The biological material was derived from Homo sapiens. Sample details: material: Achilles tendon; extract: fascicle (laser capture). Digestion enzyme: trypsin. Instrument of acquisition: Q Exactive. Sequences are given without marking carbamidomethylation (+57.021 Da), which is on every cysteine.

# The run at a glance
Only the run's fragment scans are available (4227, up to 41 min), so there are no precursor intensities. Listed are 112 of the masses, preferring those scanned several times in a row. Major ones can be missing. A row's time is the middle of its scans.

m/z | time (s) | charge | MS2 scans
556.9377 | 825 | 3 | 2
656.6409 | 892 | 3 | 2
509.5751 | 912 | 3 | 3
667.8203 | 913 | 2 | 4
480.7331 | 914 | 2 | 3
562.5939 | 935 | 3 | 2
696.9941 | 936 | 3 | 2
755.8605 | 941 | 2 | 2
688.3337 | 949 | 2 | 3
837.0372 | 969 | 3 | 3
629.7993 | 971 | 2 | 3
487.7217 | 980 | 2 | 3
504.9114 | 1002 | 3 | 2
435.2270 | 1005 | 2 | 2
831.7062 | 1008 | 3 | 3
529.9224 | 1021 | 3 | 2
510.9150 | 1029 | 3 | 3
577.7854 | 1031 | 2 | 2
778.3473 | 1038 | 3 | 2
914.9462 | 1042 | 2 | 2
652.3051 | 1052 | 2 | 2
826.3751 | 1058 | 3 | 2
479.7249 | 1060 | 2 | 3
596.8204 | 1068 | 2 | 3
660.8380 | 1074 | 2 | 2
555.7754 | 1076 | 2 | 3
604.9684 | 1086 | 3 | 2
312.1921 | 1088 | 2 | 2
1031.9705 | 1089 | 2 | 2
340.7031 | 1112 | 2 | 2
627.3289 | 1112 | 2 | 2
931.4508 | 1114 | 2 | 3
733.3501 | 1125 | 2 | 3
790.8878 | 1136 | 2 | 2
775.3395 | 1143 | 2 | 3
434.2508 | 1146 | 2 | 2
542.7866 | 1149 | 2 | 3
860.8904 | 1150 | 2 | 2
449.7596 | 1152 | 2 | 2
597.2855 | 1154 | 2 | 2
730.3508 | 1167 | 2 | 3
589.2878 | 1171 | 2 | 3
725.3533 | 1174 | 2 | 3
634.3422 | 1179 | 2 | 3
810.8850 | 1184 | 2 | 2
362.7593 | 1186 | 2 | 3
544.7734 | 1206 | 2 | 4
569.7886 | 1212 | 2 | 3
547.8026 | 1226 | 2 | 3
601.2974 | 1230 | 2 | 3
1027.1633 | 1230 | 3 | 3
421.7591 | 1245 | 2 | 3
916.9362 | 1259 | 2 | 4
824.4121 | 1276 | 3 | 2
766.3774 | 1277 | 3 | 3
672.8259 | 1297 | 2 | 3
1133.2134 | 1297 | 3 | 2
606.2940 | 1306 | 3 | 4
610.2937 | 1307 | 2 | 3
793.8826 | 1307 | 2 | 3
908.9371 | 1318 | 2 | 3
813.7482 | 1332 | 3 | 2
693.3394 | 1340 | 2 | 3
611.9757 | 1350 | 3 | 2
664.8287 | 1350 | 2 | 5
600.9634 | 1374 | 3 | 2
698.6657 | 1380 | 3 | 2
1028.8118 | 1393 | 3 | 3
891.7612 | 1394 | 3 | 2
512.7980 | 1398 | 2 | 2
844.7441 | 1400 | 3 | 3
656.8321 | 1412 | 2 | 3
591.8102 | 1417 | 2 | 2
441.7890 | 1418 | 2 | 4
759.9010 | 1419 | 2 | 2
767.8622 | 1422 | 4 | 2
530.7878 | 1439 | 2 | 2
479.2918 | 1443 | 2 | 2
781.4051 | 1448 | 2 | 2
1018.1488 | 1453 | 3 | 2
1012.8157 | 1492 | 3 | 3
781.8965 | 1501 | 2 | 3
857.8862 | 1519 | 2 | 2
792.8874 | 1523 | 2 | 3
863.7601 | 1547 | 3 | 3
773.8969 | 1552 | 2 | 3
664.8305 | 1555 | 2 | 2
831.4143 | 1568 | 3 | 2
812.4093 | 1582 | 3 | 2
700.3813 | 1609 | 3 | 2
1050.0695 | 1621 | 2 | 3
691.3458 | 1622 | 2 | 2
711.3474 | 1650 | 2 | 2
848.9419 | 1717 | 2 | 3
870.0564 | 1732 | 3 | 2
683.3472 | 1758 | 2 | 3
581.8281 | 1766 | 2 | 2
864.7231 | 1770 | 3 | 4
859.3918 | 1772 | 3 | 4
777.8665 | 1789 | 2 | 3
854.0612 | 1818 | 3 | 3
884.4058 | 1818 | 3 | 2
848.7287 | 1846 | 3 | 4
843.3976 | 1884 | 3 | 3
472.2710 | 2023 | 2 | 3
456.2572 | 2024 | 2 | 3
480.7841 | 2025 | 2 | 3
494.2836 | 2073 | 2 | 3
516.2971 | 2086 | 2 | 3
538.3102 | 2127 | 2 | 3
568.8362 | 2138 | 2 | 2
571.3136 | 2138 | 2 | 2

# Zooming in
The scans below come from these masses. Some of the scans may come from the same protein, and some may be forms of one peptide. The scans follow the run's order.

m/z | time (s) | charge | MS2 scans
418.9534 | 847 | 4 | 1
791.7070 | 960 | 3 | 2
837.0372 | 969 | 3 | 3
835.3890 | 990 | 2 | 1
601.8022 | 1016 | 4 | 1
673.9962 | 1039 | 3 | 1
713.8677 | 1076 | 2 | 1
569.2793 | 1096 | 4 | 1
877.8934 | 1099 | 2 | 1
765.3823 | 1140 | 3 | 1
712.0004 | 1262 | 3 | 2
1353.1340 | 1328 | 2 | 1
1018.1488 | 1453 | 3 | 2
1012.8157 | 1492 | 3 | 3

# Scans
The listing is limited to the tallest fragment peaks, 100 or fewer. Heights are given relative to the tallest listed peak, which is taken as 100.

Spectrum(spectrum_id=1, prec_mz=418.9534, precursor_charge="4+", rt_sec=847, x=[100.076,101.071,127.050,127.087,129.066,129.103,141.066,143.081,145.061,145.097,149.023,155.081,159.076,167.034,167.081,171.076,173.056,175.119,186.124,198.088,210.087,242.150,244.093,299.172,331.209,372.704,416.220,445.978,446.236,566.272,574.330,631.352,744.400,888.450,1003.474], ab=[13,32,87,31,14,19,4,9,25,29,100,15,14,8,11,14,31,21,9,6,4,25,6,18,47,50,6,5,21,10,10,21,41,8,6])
Assignment: GDAGP(ox)KGADGSP(ox)GKDGVR
Reliability: moderate, 70%
Other contenders: another sequence or form - very low, 30%
Source protein: Collagen alpha-1(I) chain (COL1A1, P02452), if the peptide is right
Explained peaks:
175.119	y1
331.209	y3
446.236	y4
574.330	y5
631.352	y6
744.400	y7
372.704	y7^2
416.220	y8^2
888.450	y9
1003.474	y10
566.272	y12^2
173.056	b2
244.093	b3
145.061	a2
299.172	internal GP(ox)K

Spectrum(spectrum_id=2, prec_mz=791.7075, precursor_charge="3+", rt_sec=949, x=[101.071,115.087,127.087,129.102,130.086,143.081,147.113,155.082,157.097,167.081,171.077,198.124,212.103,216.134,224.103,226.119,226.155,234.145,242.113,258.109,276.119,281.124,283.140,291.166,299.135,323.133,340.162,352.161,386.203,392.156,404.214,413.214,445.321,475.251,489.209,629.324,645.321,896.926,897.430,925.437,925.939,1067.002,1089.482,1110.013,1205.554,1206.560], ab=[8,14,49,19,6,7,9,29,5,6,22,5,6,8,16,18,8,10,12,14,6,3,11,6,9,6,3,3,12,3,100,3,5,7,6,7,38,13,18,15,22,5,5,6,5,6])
Assignment: GPSGPQGP(ox)GGPPGPKGNSGEP(ox)GAP(ox)GSK
Reliability: very low, 20%
Other contenders: GPSGPQGPGGPP(ox)GPKGNSGEP(ox)GAP(ox)GSK - very low, 15%; another sequence or form - moderate, 65%
The doubt is over which residue is modified.
Source protein: Collagen alpha-1(I) chain (COL1A1, P02452), if the peptide is right
Explained peaks for the first candidate:
147.113	y1
234.145	y2
291.166	y3
404.214	y4
475.251	y5
645.321	y7
1089.482	y12
896.926	y20^2
925.437	y21^2
1110.013	y25^2
155.082	b2
242.113	b3
299.135	b4
129.102	y1-18
130.086	y1-17
216.134	y2-18
386.203	y4-18
224.103	b3-18
281.124	b4-18
127.087	a2
143.081	internal GP(ox)-28
171.077	internal GP(ox)
198.124	internal PQ-28
212.103	internal GGP
226.119	internal PQ
226.155	internal PK
258.109	internal P(ox)GS
283.140	internal GPQ
340.162	internal GPQG
101.071	imm Q
897.430	y20^2 M+1
925.939	y21^2 M+1

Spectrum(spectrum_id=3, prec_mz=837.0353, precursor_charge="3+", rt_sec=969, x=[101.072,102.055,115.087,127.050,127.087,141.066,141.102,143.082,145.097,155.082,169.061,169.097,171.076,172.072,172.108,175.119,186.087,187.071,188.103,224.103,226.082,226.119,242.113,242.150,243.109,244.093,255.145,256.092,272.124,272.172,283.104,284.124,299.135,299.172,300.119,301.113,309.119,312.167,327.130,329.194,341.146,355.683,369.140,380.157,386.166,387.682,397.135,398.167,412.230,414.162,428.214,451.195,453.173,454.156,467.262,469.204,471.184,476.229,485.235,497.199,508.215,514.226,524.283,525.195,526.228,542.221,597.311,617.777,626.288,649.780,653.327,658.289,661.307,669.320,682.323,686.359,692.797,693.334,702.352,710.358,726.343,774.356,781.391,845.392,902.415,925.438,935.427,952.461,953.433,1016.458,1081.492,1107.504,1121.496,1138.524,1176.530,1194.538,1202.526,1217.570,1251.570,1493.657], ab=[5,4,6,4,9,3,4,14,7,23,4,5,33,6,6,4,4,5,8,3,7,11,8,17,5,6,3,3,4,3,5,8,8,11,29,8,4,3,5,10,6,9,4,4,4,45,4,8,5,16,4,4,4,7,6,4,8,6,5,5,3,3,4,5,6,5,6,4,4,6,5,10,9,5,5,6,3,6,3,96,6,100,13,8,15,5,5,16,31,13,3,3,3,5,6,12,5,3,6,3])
Assignment: GDAGPAGP(ox)KGEPGSP(ox)GENGAP(ox)GQM(ox)GPR
Reliability: very low, 35%
Other contenders: another sequence or form - moderate, 65%
Source protein: Collagen alpha-1(I) chain (COL1A1, P02452), if the peptide is right
Explained peaks:
175.119	y1
272.172	y2
329.194	y3
476.229	y4
661.307	y6
774.356	y7
387.682	y7^2
845.392	y8
902.415	y9
1016.458	y10
1202.526	y12
658.289	y13^2
244.093	b3
301.113	b4
398.167	b5
469.204	b6
526.228	b7
953.433	b11
1107.504	b13
1194.538	b14
1493.657	b17
255.145	y2-17
312.167	y3-17
412.230	y4-64
597.311	y6-64
710.358	y7-64
355.683	y7-64^2
781.391	y8-64
952.461	y10-64
1138.524	y12-64
1251.570	y13-64
626.288	y13-64^2
649.780	y13-17^2
692.797	y14-18^2
226.082	b3-18
283.104	b4-18
380.157	b5-18
451.195	b6-18
508.215	b7-18
935.427	b11-18
1176.530	b14-18
925.438	a11
226.119	internal AGP
242.113	internal AGP(ox)
243.109	internal NGA
284.124	internal GEP
299.135	internal P(ox)GQ
299.172	internal GP(ox)K
300.119	internal P(ox)GE
341.146	internal DAGP
414.162	internal P(ox)GEN
428.214	internal P(ox)KGE
467.262	internal PAGP(ox)K
471.184	internal P(ox)GENG
524.283	internal PAGP(ox)KG
542.221	internal P(ox)GENGA
101.072	imm Q
102.055	imm E

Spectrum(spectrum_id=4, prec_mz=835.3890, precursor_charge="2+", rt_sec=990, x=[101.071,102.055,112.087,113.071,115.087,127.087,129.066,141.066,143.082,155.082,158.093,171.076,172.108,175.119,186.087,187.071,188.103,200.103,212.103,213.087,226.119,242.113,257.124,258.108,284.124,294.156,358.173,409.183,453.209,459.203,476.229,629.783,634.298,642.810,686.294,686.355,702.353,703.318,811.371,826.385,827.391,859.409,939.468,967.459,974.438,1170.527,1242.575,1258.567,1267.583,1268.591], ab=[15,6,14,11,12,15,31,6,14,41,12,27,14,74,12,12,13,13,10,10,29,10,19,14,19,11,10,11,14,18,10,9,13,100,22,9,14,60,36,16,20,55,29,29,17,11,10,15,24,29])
Assignment: GAAGEPGRDGVP(ox)GGP(ox)GMR
Reliability: moderate, 70%
Other contenders: another sequence or form - very low, 30%
Source protein: Collagen alpha-1(III) chain (COL3A1, P02461), if the peptide is right
Explained peaks:
175.119	y1
476.229	y4
703.318	y7
859.409	y9
974.438	y10
642.810	y13^2
129.066	b2
200.103	b3
257.124	b4
811.371	b9
967.459	b11
158.093	y1-17
459.203	y4-17
686.294	y7-17
1170.527	y12-17
1267.583	y13-17
634.298	y13-17^2
101.071	a2
172.108	a3
939.468	a11
826.385	prec-18^2
115.087	internal AA-28
127.087	internal PG-28
143.082	internal AA
155.082	internal PG
171.076	internal P(ox)G
187.071	internal GE
258.108	internal AGE
284.124	internal GEP
102.055	imm E
112.087	imm R-17
1268.591	y13-17 M+1

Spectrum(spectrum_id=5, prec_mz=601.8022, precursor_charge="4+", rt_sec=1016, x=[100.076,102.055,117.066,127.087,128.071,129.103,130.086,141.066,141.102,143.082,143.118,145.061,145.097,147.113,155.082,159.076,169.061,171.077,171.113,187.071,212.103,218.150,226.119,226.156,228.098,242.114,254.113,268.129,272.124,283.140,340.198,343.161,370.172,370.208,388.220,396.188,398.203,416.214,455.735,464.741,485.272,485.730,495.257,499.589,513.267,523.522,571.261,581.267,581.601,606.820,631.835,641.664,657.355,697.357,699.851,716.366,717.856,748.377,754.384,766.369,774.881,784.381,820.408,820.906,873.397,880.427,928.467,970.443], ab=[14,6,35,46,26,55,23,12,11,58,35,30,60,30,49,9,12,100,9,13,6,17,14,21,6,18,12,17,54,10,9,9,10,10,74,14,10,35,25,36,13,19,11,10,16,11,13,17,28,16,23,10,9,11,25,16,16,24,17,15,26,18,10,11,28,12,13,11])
Assignment: GSP(ox)GPAGPKGSPGEAGRP(ox)GEAGLP(ox)GAK
Reliability: very low, 30%
Other contenders: another sequence or form - moderate, 70%
Source protein: Collagen alpha-1(I) chain (COL1A1, P02452), if the peptide is right
Explained peaks:
147.113	y1
218.150	y2
388.220	y4
928.467	y10
464.741	y10^2
606.820	y13^2
699.851	y15^2
748.377	y16^2
820.408	y18^2
697.357	y23^3
716.366	y24^3
145.061	b2
129.103	y1-18
130.086	y1-17
370.208	y4-18
455.735	y10-18^2
117.066	a2
226.119	internal GPA
242.114	internal GSP
268.129	internal P(ox)GP
283.140	internal GPAG
340.198	internal GPKG
396.188	internal P(ox)GPAG
102.055	imm E
820.906	y18^2 M+1

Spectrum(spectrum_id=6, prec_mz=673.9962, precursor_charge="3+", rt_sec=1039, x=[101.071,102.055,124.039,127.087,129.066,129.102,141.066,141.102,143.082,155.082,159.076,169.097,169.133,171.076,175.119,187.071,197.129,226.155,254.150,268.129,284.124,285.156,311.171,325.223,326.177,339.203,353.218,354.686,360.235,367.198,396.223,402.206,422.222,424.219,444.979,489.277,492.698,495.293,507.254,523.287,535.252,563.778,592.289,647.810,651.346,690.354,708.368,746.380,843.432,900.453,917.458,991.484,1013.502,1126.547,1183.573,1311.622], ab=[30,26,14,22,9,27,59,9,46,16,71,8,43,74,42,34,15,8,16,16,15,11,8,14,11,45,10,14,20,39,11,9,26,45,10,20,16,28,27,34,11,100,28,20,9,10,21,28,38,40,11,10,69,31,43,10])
Assignment: GEP(ox)GPVGVQGP(ox)P(ox)GPAGEEGKR
Reliability: low, 60%
Other contenders: GEPGP(ox)VGVQGP(ox)P(ox)GPAGEEGKR - very low, 15%; another sequence or form - very low, 25%
The doubt is over which residue is modified.
Source protein: Collagen alpha-1(I) chain (COL1A1, P02452), if the peptide is right
Explained peaks for the first candidate:
175.119	y1
360.235	y3
489.277	y4
746.380	y7
843.432	y8
422.222	y8^2
900.453	y9
1013.502	y10
507.254	y10^2
1126.547	y11
563.778	y11^2
1183.573	y12
592.289	y12^2
1311.622	y13
917.458	y19^2
187.071	b2
647.810	y13-17^2
535.252	b6-18
159.076	a2
127.087	internal GP-28
129.066	internal AG
141.102	internal PA-28
143.082	internal P(ox)G-28
155.082	internal GP
169.097	internal PA
169.133	internal PV-28
171.076	internal P(ox)G
197.129	internal PV
254.150	internal GPV
268.129	internal P(ox)GP
284.124	internal GP(ox)P(ox)
285.156	internal GVQ
311.171	internal GPVG
353.218	internal PVGV
367.198	internal P(ox)GPV
424.219	internal P(ox)GPVG
523.287	internal P(ox)GPVGV
101.071	imm Q
102.055	imm E

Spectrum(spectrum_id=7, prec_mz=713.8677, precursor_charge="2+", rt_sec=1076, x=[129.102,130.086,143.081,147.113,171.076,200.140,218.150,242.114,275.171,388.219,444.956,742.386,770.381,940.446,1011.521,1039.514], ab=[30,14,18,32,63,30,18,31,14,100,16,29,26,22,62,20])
Assignment: GERGEAGIP(ox)GVP(ox)GAK
Reliability: low, 40%
Other contenders: another sequence or form - low, 60%
Source protein: Collagen alpha-1(III) chain (COL3A1, P02461), if the peptide is right
Explained peaks:
147.113	y1
218.150	y2
275.171	y3
388.219	y4
770.381	b8
940.446	b10
1039.514	b11
129.102	y1-18
130.086	y1-17
200.140	y2-18
742.386	a8
1011.521	a11
143.081	internal P(ox)G-28
171.076	internal P(ox)G
242.114	internal P(ox)GA

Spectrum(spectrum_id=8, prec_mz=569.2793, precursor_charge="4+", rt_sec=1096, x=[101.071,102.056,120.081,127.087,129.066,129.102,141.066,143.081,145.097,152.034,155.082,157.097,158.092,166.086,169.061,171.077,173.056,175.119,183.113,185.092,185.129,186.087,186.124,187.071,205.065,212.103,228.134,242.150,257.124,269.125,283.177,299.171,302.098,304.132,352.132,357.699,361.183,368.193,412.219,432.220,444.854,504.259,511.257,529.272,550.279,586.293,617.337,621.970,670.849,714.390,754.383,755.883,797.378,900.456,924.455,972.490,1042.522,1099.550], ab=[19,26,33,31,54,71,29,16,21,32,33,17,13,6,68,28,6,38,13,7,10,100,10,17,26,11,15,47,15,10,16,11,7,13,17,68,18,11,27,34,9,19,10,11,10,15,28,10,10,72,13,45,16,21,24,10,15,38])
Assignment: GQAGVM(ox)GFP(ox)GP(ox)KGAAGEPGKAGER
Reliability: moderate, 75%
Other contenders: another sequence or form - very low, 25%
Source protein: Collagen alpha-1(I) chain (COL1A1, P02452), if the peptide is right
Explained peaks:
175.119	y1
361.183	y3
432.220	y4
617.337	y6
714.390	y7
357.699	y7^2
900.456	y9
1042.522	y11
1099.550	y12
550.279	y12^2
670.849	y14^2
755.883	y16^2
504.259	y16^3
186.087	b2
257.124	b3
169.061	b2-17
158.092	a2
127.087	internal PG-28
129.066	internal AG
129.102	internal GV-28
143.081	internal AA
155.082	internal PG
157.097	internal GV
171.077	internal P(ox)G
186.124	internal KG
187.071	internal GE
205.065	internal M(ox)G
228.134	internal AGV
242.150	internal P(ox)K
283.177	internal PGK
299.171	internal GP(ox)K
304.132	internal GVM(ox)
352.132	internal M(ox)GF
412.219	internal P(ox)GP(ox)K
101.071	imm Q
102.056	imm E
120.081	imm F

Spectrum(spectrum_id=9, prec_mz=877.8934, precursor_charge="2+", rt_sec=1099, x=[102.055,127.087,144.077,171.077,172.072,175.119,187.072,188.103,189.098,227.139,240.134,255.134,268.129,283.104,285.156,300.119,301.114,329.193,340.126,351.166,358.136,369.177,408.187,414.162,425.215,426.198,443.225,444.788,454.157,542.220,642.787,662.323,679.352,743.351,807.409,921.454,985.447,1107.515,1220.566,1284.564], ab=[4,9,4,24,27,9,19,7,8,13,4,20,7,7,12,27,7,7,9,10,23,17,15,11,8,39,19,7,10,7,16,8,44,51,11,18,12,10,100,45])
Assignment: GENGLP(ox)GENGAP(ox)GPM(ox)GPR
Reliability: very low, 20%
Other contenders: GENGLP(ox)GENGAP(ox)GP(ox)MGPR - very low, 15%; another sequence or form - moderate, 65%
The doubt is over which residue is modified.
Source protein: Collagen alpha-1(III) chain (COL3A1, P02461), if the peptide is right
Explained peaks for the first candidate:
175.119	y1
329.193	y3
743.351	y7
985.447	y10
1284.564	y13
642.787	y13^2
187.072	b2
301.114	b3
358.136	b4
679.352	y7-64
807.409	y9-64
921.454	y10-64
1107.515	y12-64
1220.566	y13-64
283.104	b3-18
340.126	b4-18
268.129	internal P(ox)GP
285.156	internal NGL
300.119	internal P(ox)GE
414.162	internal P(ox)GEN
542.220	internal P(ox)GENGA
102.055	imm E

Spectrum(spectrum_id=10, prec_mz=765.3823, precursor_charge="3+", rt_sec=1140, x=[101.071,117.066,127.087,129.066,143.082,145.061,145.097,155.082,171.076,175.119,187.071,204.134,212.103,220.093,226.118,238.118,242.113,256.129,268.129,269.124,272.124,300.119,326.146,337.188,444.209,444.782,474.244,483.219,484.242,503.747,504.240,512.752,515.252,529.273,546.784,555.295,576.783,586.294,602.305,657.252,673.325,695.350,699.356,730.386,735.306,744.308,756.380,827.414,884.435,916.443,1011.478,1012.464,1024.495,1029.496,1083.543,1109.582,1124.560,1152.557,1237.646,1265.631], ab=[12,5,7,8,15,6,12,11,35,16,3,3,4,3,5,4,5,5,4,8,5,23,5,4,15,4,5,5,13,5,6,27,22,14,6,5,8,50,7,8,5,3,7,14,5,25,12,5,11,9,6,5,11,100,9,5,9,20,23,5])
Assignment: unassigned

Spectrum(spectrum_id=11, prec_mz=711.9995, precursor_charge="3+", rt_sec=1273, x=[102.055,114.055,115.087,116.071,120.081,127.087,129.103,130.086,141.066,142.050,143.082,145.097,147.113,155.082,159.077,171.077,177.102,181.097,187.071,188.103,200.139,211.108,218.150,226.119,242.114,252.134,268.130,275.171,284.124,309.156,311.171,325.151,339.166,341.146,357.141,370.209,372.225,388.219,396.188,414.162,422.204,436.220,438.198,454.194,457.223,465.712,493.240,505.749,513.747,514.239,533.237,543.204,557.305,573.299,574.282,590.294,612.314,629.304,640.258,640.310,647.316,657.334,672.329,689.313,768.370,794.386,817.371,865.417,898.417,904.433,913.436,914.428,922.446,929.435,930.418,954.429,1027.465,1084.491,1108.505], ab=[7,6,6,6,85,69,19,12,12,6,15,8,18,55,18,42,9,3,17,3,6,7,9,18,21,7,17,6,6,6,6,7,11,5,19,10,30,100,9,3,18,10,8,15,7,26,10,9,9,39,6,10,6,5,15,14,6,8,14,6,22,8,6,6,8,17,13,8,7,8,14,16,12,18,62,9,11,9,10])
Assignment: GEPGPP(ox)GPAGFAGPP(ox)GADGQP(ox)GAK
Reliability: very low, 20%
Other contenders: GEP(ox)GPPGPAGFAGPP(ox)GADGQP(ox)GAK - very low, 10%; GEPGPP(ox)GPAGFAGP(ox)PGADGQP(ox)GAK - very low, 10%; GEP(ox)GPP(ox)GPAGFAGPPGADGQP(ox)GAK - very low, 5%; another sequence or form - low, 55%
The doubt is over which residue is modified.
Source protein: Collagen alpha-1(I) chain (COL1A1, P02452), if the peptide is right
Explained peaks for the first candidate:
147.113	y1
218.150	y2
275.171	y3
388.219	y4
573.299	y6
929.435	y10
513.747	y11^2
187.071	b2
284.124	b3
341.146	b4
438.198	b5
1108.505	b13
129.103	y1-18
130.086	y1-17
200.139	y2-18
370.209	y4-18
533.237	b6-18
159.077	a2
226.119	internal GPA
242.114	internal P(ox)GA
252.134	internal PGP
268.130	internal GPP(ox)
325.151	internal GPP(ox)G
339.166	internal P(ox)GPA
357.141	internal P(ox)GAD
396.188	internal P(ox)GPAG
414.162	internal DGQP(ox)
422.204	internal PGPP(ox)G
436.220	internal PP(ox)GPA
454.194	internal PP(ox)GAD
493.240	internal PP(ox)GPAG
102.055	imm E
120.081	imm F

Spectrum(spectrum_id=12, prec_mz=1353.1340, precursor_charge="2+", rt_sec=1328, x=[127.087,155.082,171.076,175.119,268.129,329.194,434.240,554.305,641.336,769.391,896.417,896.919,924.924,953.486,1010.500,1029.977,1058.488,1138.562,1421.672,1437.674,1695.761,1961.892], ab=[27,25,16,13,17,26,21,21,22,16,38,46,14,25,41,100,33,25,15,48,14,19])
Assignment: GFSGLQGPP(ox)GPP(ox)GSP(ox)GEQGPSGASGPAGPR
Reliability: very low, 35%
Other contenders: another sequence or form - moderate, 65%
Source protein: Collagen alpha-1(I) chain (COL1A1, P02452), if the peptide is right
Explained peaks:
175.119	y1
329.194	y3
554.305	y6
641.336	y7
769.391	y9
953.486	y11
1010.500	y12
1138.562	y13
1437.674	y16
896.417	y20^2
924.924	y21^2
1961.892	y22
1029.977	y23^2
1058.488	y24^2
1695.761	b18
127.087	internal GP-28
155.082	internal GP
171.076	internal P(ox)G
268.129	internal GPP(ox)
896.919	y20^2 M+1

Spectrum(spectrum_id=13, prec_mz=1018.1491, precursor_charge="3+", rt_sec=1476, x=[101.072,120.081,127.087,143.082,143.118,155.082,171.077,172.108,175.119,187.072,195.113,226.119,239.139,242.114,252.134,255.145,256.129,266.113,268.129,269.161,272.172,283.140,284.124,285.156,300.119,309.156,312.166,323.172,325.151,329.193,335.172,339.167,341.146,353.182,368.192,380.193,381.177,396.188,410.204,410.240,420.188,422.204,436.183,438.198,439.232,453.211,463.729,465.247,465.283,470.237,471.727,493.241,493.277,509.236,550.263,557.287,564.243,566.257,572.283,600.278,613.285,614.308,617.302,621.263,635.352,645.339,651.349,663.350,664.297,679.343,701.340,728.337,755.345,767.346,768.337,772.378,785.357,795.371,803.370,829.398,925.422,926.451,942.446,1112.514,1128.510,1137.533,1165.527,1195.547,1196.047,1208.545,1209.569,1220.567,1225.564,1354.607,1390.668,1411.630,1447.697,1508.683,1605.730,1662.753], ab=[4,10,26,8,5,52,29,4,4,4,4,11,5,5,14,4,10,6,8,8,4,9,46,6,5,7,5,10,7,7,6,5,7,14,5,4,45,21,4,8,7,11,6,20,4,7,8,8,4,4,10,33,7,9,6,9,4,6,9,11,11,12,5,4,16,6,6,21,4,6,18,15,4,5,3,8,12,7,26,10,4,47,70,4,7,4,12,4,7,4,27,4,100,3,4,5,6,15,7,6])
Assignment: GLP(ox)GPPGAP(ox)GPQGFQGPPGEPGEP(ox)GASGPMGPR
Reliability: low, 55%
Other contenders: GLPGPP(ox)GAP(ox)GPQGFQGPPGEPGEP(ox)GASGPMGPR - very low, 5%; another sequence or form - low, 40%
The doubt is over which residue is modified.
Source protein: Collagen alpha-1(I) chain (COL1A1, P02452), if the peptide is right
Explained peaks for the first candidate:
175.119	y1
272.172	y2
329.193	y3
557.287	y5
614.308	y6
701.340	y7
772.378	y8
829.398	y9
942.446	y10
471.727	y10^2
1128.510	y12
1225.564	y13
613.285	y13^2
1354.607	y14
1411.630	y15
1508.683	y16
1605.730	y17
803.370	y17^2
1662.753	y18
1195.547	y25^2
663.350	b8
1390.668	b15
1447.697	b16
255.145	y2-17
312.166	y3-17
755.345	y8-17
925.422	y10-17
1208.545	y13-17
323.172	b4-18
645.339	b8-18
143.118	a2
635.352	a8
226.119	internal PGA
242.114	internal GAP(ox)
252.134	internal GPP
266.113	internal PGE-18
268.129	internal P(ox)GP
283.140	internal GPQ
284.124	internal PGE
300.119	internal GEP(ox)
309.156	internal GPPG
339.167	internal PGAP(ox)
341.146	internal GEPG
380.193	internal QGPP
381.177	internal PPGE
396.188	internal P(ox)GPQ
422.204	internal P(ox)GPPG
438.198	internal PGEPG
453.211	internal P(ox)GPQG
493.241	internal P(ox)GPPGA
600.278	internal P(ox)GPQGF
101.072	imm Q
120.081	imm F
1196.047	y25^2 M+1

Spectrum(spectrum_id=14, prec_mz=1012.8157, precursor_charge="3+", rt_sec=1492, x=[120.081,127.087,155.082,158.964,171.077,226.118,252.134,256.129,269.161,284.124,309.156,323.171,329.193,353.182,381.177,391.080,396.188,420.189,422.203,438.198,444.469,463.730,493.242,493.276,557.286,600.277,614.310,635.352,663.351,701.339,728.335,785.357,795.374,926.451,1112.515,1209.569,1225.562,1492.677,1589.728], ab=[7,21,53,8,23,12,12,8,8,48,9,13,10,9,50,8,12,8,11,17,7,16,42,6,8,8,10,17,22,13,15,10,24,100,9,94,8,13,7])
Assignment: GLP(ox)GPPGAP(ox)GPQGFQGPPGEPGEPGASGPMGPR
Reliability: very low, 30%
Other contenders: another sequence or form - moderate, 70%
Source protein: Collagen alpha-1(I) chain (COL1A1, P02452), if the peptide is right
Explained peaks:
329.193	y3
557.286	y5
614.310	y6
701.339	y7
926.451	y10
463.730	y10^2
1112.515	y12
1209.569	y13
1492.677	y16
1589.728	y17
795.374	y17^2
663.351	b8
323.171	b4-18
635.352	a8
127.087	internal GP-28
155.082	internal GP
171.077	internal P(ox)G
226.118	internal PQ
252.134	internal GPP
284.124	internal PGE
309.156	internal GPPG
381.177	internal PPGE
396.188	internal P(ox)GPQ
422.203	internal P(ox)GPPG
438.198	internal PGEPG
493.242	internal P(ox)GPPGA
600.277	internal P(ox)GPQGF
120.081	imm F

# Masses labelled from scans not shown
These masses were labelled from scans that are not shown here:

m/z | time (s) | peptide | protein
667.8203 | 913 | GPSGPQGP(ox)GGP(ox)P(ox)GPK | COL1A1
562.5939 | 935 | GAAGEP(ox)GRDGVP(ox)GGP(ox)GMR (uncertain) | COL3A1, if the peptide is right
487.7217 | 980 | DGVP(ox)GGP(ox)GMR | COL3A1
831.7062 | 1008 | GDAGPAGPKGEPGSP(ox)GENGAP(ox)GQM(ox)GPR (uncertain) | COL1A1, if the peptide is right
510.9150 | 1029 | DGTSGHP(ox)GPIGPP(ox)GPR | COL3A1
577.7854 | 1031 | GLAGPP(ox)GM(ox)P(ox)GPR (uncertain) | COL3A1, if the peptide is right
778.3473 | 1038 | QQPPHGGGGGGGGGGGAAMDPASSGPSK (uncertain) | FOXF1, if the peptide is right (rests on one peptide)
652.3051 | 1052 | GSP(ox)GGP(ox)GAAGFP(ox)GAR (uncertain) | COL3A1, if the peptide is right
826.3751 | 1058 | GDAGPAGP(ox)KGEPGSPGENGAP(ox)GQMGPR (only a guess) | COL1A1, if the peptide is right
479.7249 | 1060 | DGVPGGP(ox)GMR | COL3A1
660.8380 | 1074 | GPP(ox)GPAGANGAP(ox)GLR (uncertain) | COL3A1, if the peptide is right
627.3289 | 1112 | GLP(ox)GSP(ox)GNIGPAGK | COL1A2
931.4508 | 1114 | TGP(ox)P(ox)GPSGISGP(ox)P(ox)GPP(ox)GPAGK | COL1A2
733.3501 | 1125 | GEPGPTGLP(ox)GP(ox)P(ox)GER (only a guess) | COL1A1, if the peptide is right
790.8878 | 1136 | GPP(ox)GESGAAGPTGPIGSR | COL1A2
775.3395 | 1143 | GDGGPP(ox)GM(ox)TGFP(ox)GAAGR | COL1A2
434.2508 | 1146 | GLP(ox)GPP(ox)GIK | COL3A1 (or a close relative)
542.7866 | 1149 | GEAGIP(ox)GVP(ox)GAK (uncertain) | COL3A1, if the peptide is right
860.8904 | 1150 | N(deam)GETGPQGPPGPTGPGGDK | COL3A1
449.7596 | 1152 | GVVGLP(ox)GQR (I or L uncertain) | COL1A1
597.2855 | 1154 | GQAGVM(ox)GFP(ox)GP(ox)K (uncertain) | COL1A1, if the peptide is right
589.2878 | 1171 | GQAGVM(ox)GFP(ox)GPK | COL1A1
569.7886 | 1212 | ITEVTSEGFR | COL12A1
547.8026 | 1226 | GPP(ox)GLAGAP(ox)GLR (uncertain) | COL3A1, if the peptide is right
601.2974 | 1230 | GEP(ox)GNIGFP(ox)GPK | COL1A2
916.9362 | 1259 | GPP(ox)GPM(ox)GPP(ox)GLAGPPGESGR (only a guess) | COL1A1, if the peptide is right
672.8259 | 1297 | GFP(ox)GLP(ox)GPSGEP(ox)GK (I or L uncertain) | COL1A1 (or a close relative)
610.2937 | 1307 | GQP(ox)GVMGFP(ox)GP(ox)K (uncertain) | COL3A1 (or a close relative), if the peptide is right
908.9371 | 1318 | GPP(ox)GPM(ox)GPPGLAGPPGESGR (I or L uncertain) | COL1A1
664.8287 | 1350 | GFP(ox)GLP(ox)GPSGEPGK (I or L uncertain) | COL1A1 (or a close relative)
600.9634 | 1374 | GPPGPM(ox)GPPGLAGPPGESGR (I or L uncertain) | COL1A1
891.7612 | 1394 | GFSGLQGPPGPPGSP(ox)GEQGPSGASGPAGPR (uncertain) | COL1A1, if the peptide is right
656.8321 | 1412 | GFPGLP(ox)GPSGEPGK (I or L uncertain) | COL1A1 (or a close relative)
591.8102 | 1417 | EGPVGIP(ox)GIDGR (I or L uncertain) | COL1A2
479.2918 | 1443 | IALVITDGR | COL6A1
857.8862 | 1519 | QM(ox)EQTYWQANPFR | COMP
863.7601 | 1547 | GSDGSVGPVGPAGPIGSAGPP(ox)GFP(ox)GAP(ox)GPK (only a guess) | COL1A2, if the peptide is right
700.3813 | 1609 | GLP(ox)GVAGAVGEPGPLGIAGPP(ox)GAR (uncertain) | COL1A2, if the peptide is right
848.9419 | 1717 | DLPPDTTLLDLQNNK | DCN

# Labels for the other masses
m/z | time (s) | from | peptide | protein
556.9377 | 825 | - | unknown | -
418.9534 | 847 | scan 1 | GDAGP(ox)KGADGSP(ox)GKDGVR (uncertain) | COL1A1, if the peptide is right
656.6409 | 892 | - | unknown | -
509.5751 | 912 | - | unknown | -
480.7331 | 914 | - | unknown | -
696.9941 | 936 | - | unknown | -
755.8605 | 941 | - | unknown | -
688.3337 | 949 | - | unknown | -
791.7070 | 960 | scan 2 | GPSGPQGP(ox)GGPPGPKGNSGEP(ox)GAP(ox)GSK (only a guess) | COL1A1, if the peptide is right
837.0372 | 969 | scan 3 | GDAGPAGP(ox)KGEPGSP(ox)GENGAP(ox)GQM(ox)GPR (only a guess) | COL1A1, if the peptide is right
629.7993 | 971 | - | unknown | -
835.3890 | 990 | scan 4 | GAAGEPGRDGVP(ox)GGP(ox)GMR (uncertain) | COL3A1, if the peptide is right
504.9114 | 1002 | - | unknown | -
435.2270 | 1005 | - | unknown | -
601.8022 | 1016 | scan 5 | GSP(ox)GPAGPKGSPGEAGRP(ox)GEAGLP(ox)GAK (only a guess) | COL1A1, if the peptide is right
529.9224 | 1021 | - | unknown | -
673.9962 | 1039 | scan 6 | GEP(ox)GPVGVQGP(ox)P(ox)GPAGEEGKR (uncertain) | COL1A1, if the peptide is right
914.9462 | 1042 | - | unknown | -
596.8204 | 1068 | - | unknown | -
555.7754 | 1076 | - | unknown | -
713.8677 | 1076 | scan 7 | GERGEAGIP(ox)GVP(ox)GAK (only a guess) | COL3A1, if the peptide is right
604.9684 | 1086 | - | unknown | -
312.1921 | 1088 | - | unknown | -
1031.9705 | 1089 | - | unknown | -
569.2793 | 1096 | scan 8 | GQAGVM(ox)GFP(ox)GP(ox)KGAAGEPGKAGER (uncertain) | COL1A1, if the peptide is right
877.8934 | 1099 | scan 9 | GENGLP(ox)GENGAP(ox)GPM(ox)GPR (only a guess) | COL3A1, if the peptide is right
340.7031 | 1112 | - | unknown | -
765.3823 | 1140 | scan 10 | unknown | -
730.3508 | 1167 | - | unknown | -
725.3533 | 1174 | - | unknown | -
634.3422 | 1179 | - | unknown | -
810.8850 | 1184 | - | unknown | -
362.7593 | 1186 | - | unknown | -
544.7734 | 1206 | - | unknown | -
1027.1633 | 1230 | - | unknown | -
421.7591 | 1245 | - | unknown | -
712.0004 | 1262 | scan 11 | GEPGPP(ox)GPAGFAGPP(ox)GADGQP(ox)GAK (only a guess) | COL1A1, if the peptide is right
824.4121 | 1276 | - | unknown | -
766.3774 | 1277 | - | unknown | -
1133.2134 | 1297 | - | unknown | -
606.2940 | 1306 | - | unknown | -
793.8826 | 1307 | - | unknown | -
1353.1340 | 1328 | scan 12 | GFSGLQGPP(ox)GPP(ox)GSP(ox)GEQGPSGASGPAGPR (only a guess) | COL1A1, if the peptide is right
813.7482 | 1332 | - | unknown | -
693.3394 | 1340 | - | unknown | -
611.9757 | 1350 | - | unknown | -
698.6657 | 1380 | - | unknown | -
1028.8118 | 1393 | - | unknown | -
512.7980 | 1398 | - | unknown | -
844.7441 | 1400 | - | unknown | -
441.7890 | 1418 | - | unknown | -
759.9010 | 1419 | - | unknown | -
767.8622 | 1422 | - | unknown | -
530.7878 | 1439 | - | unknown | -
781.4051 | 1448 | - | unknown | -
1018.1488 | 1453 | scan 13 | GLP(ox)GPPGAP(ox)GPQGFQGPPGEPGEP(ox)GASGPMGPR (uncertain) | COL1A1, if the peptide is right
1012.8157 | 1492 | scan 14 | GLP(ox)GPPGAP(ox)GPQGFQGPPGEPGEPGASGPMGPR (only a guess) | COL1A1, if the peptide is right
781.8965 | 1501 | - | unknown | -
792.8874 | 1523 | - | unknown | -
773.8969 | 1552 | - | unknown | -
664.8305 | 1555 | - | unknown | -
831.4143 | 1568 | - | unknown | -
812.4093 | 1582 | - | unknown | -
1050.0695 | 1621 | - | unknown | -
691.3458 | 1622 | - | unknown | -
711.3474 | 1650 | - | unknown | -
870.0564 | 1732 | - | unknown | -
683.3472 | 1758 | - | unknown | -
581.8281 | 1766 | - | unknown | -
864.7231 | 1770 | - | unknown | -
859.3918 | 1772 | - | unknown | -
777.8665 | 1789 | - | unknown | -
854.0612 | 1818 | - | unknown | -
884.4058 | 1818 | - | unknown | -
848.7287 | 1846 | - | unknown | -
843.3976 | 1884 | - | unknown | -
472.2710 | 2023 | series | likely an ethoxylated polymer, in a series with steps of C2H4O | -
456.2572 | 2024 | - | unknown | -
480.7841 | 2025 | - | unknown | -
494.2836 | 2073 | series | likely an ethoxylated polymer, in a series with steps of C2H4O | -
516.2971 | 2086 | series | likely an ethoxylated polymer, in a series with steps of C2H4O | -
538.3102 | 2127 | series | likely an ethoxylated polymer, in a series with steps of C2H4O | -
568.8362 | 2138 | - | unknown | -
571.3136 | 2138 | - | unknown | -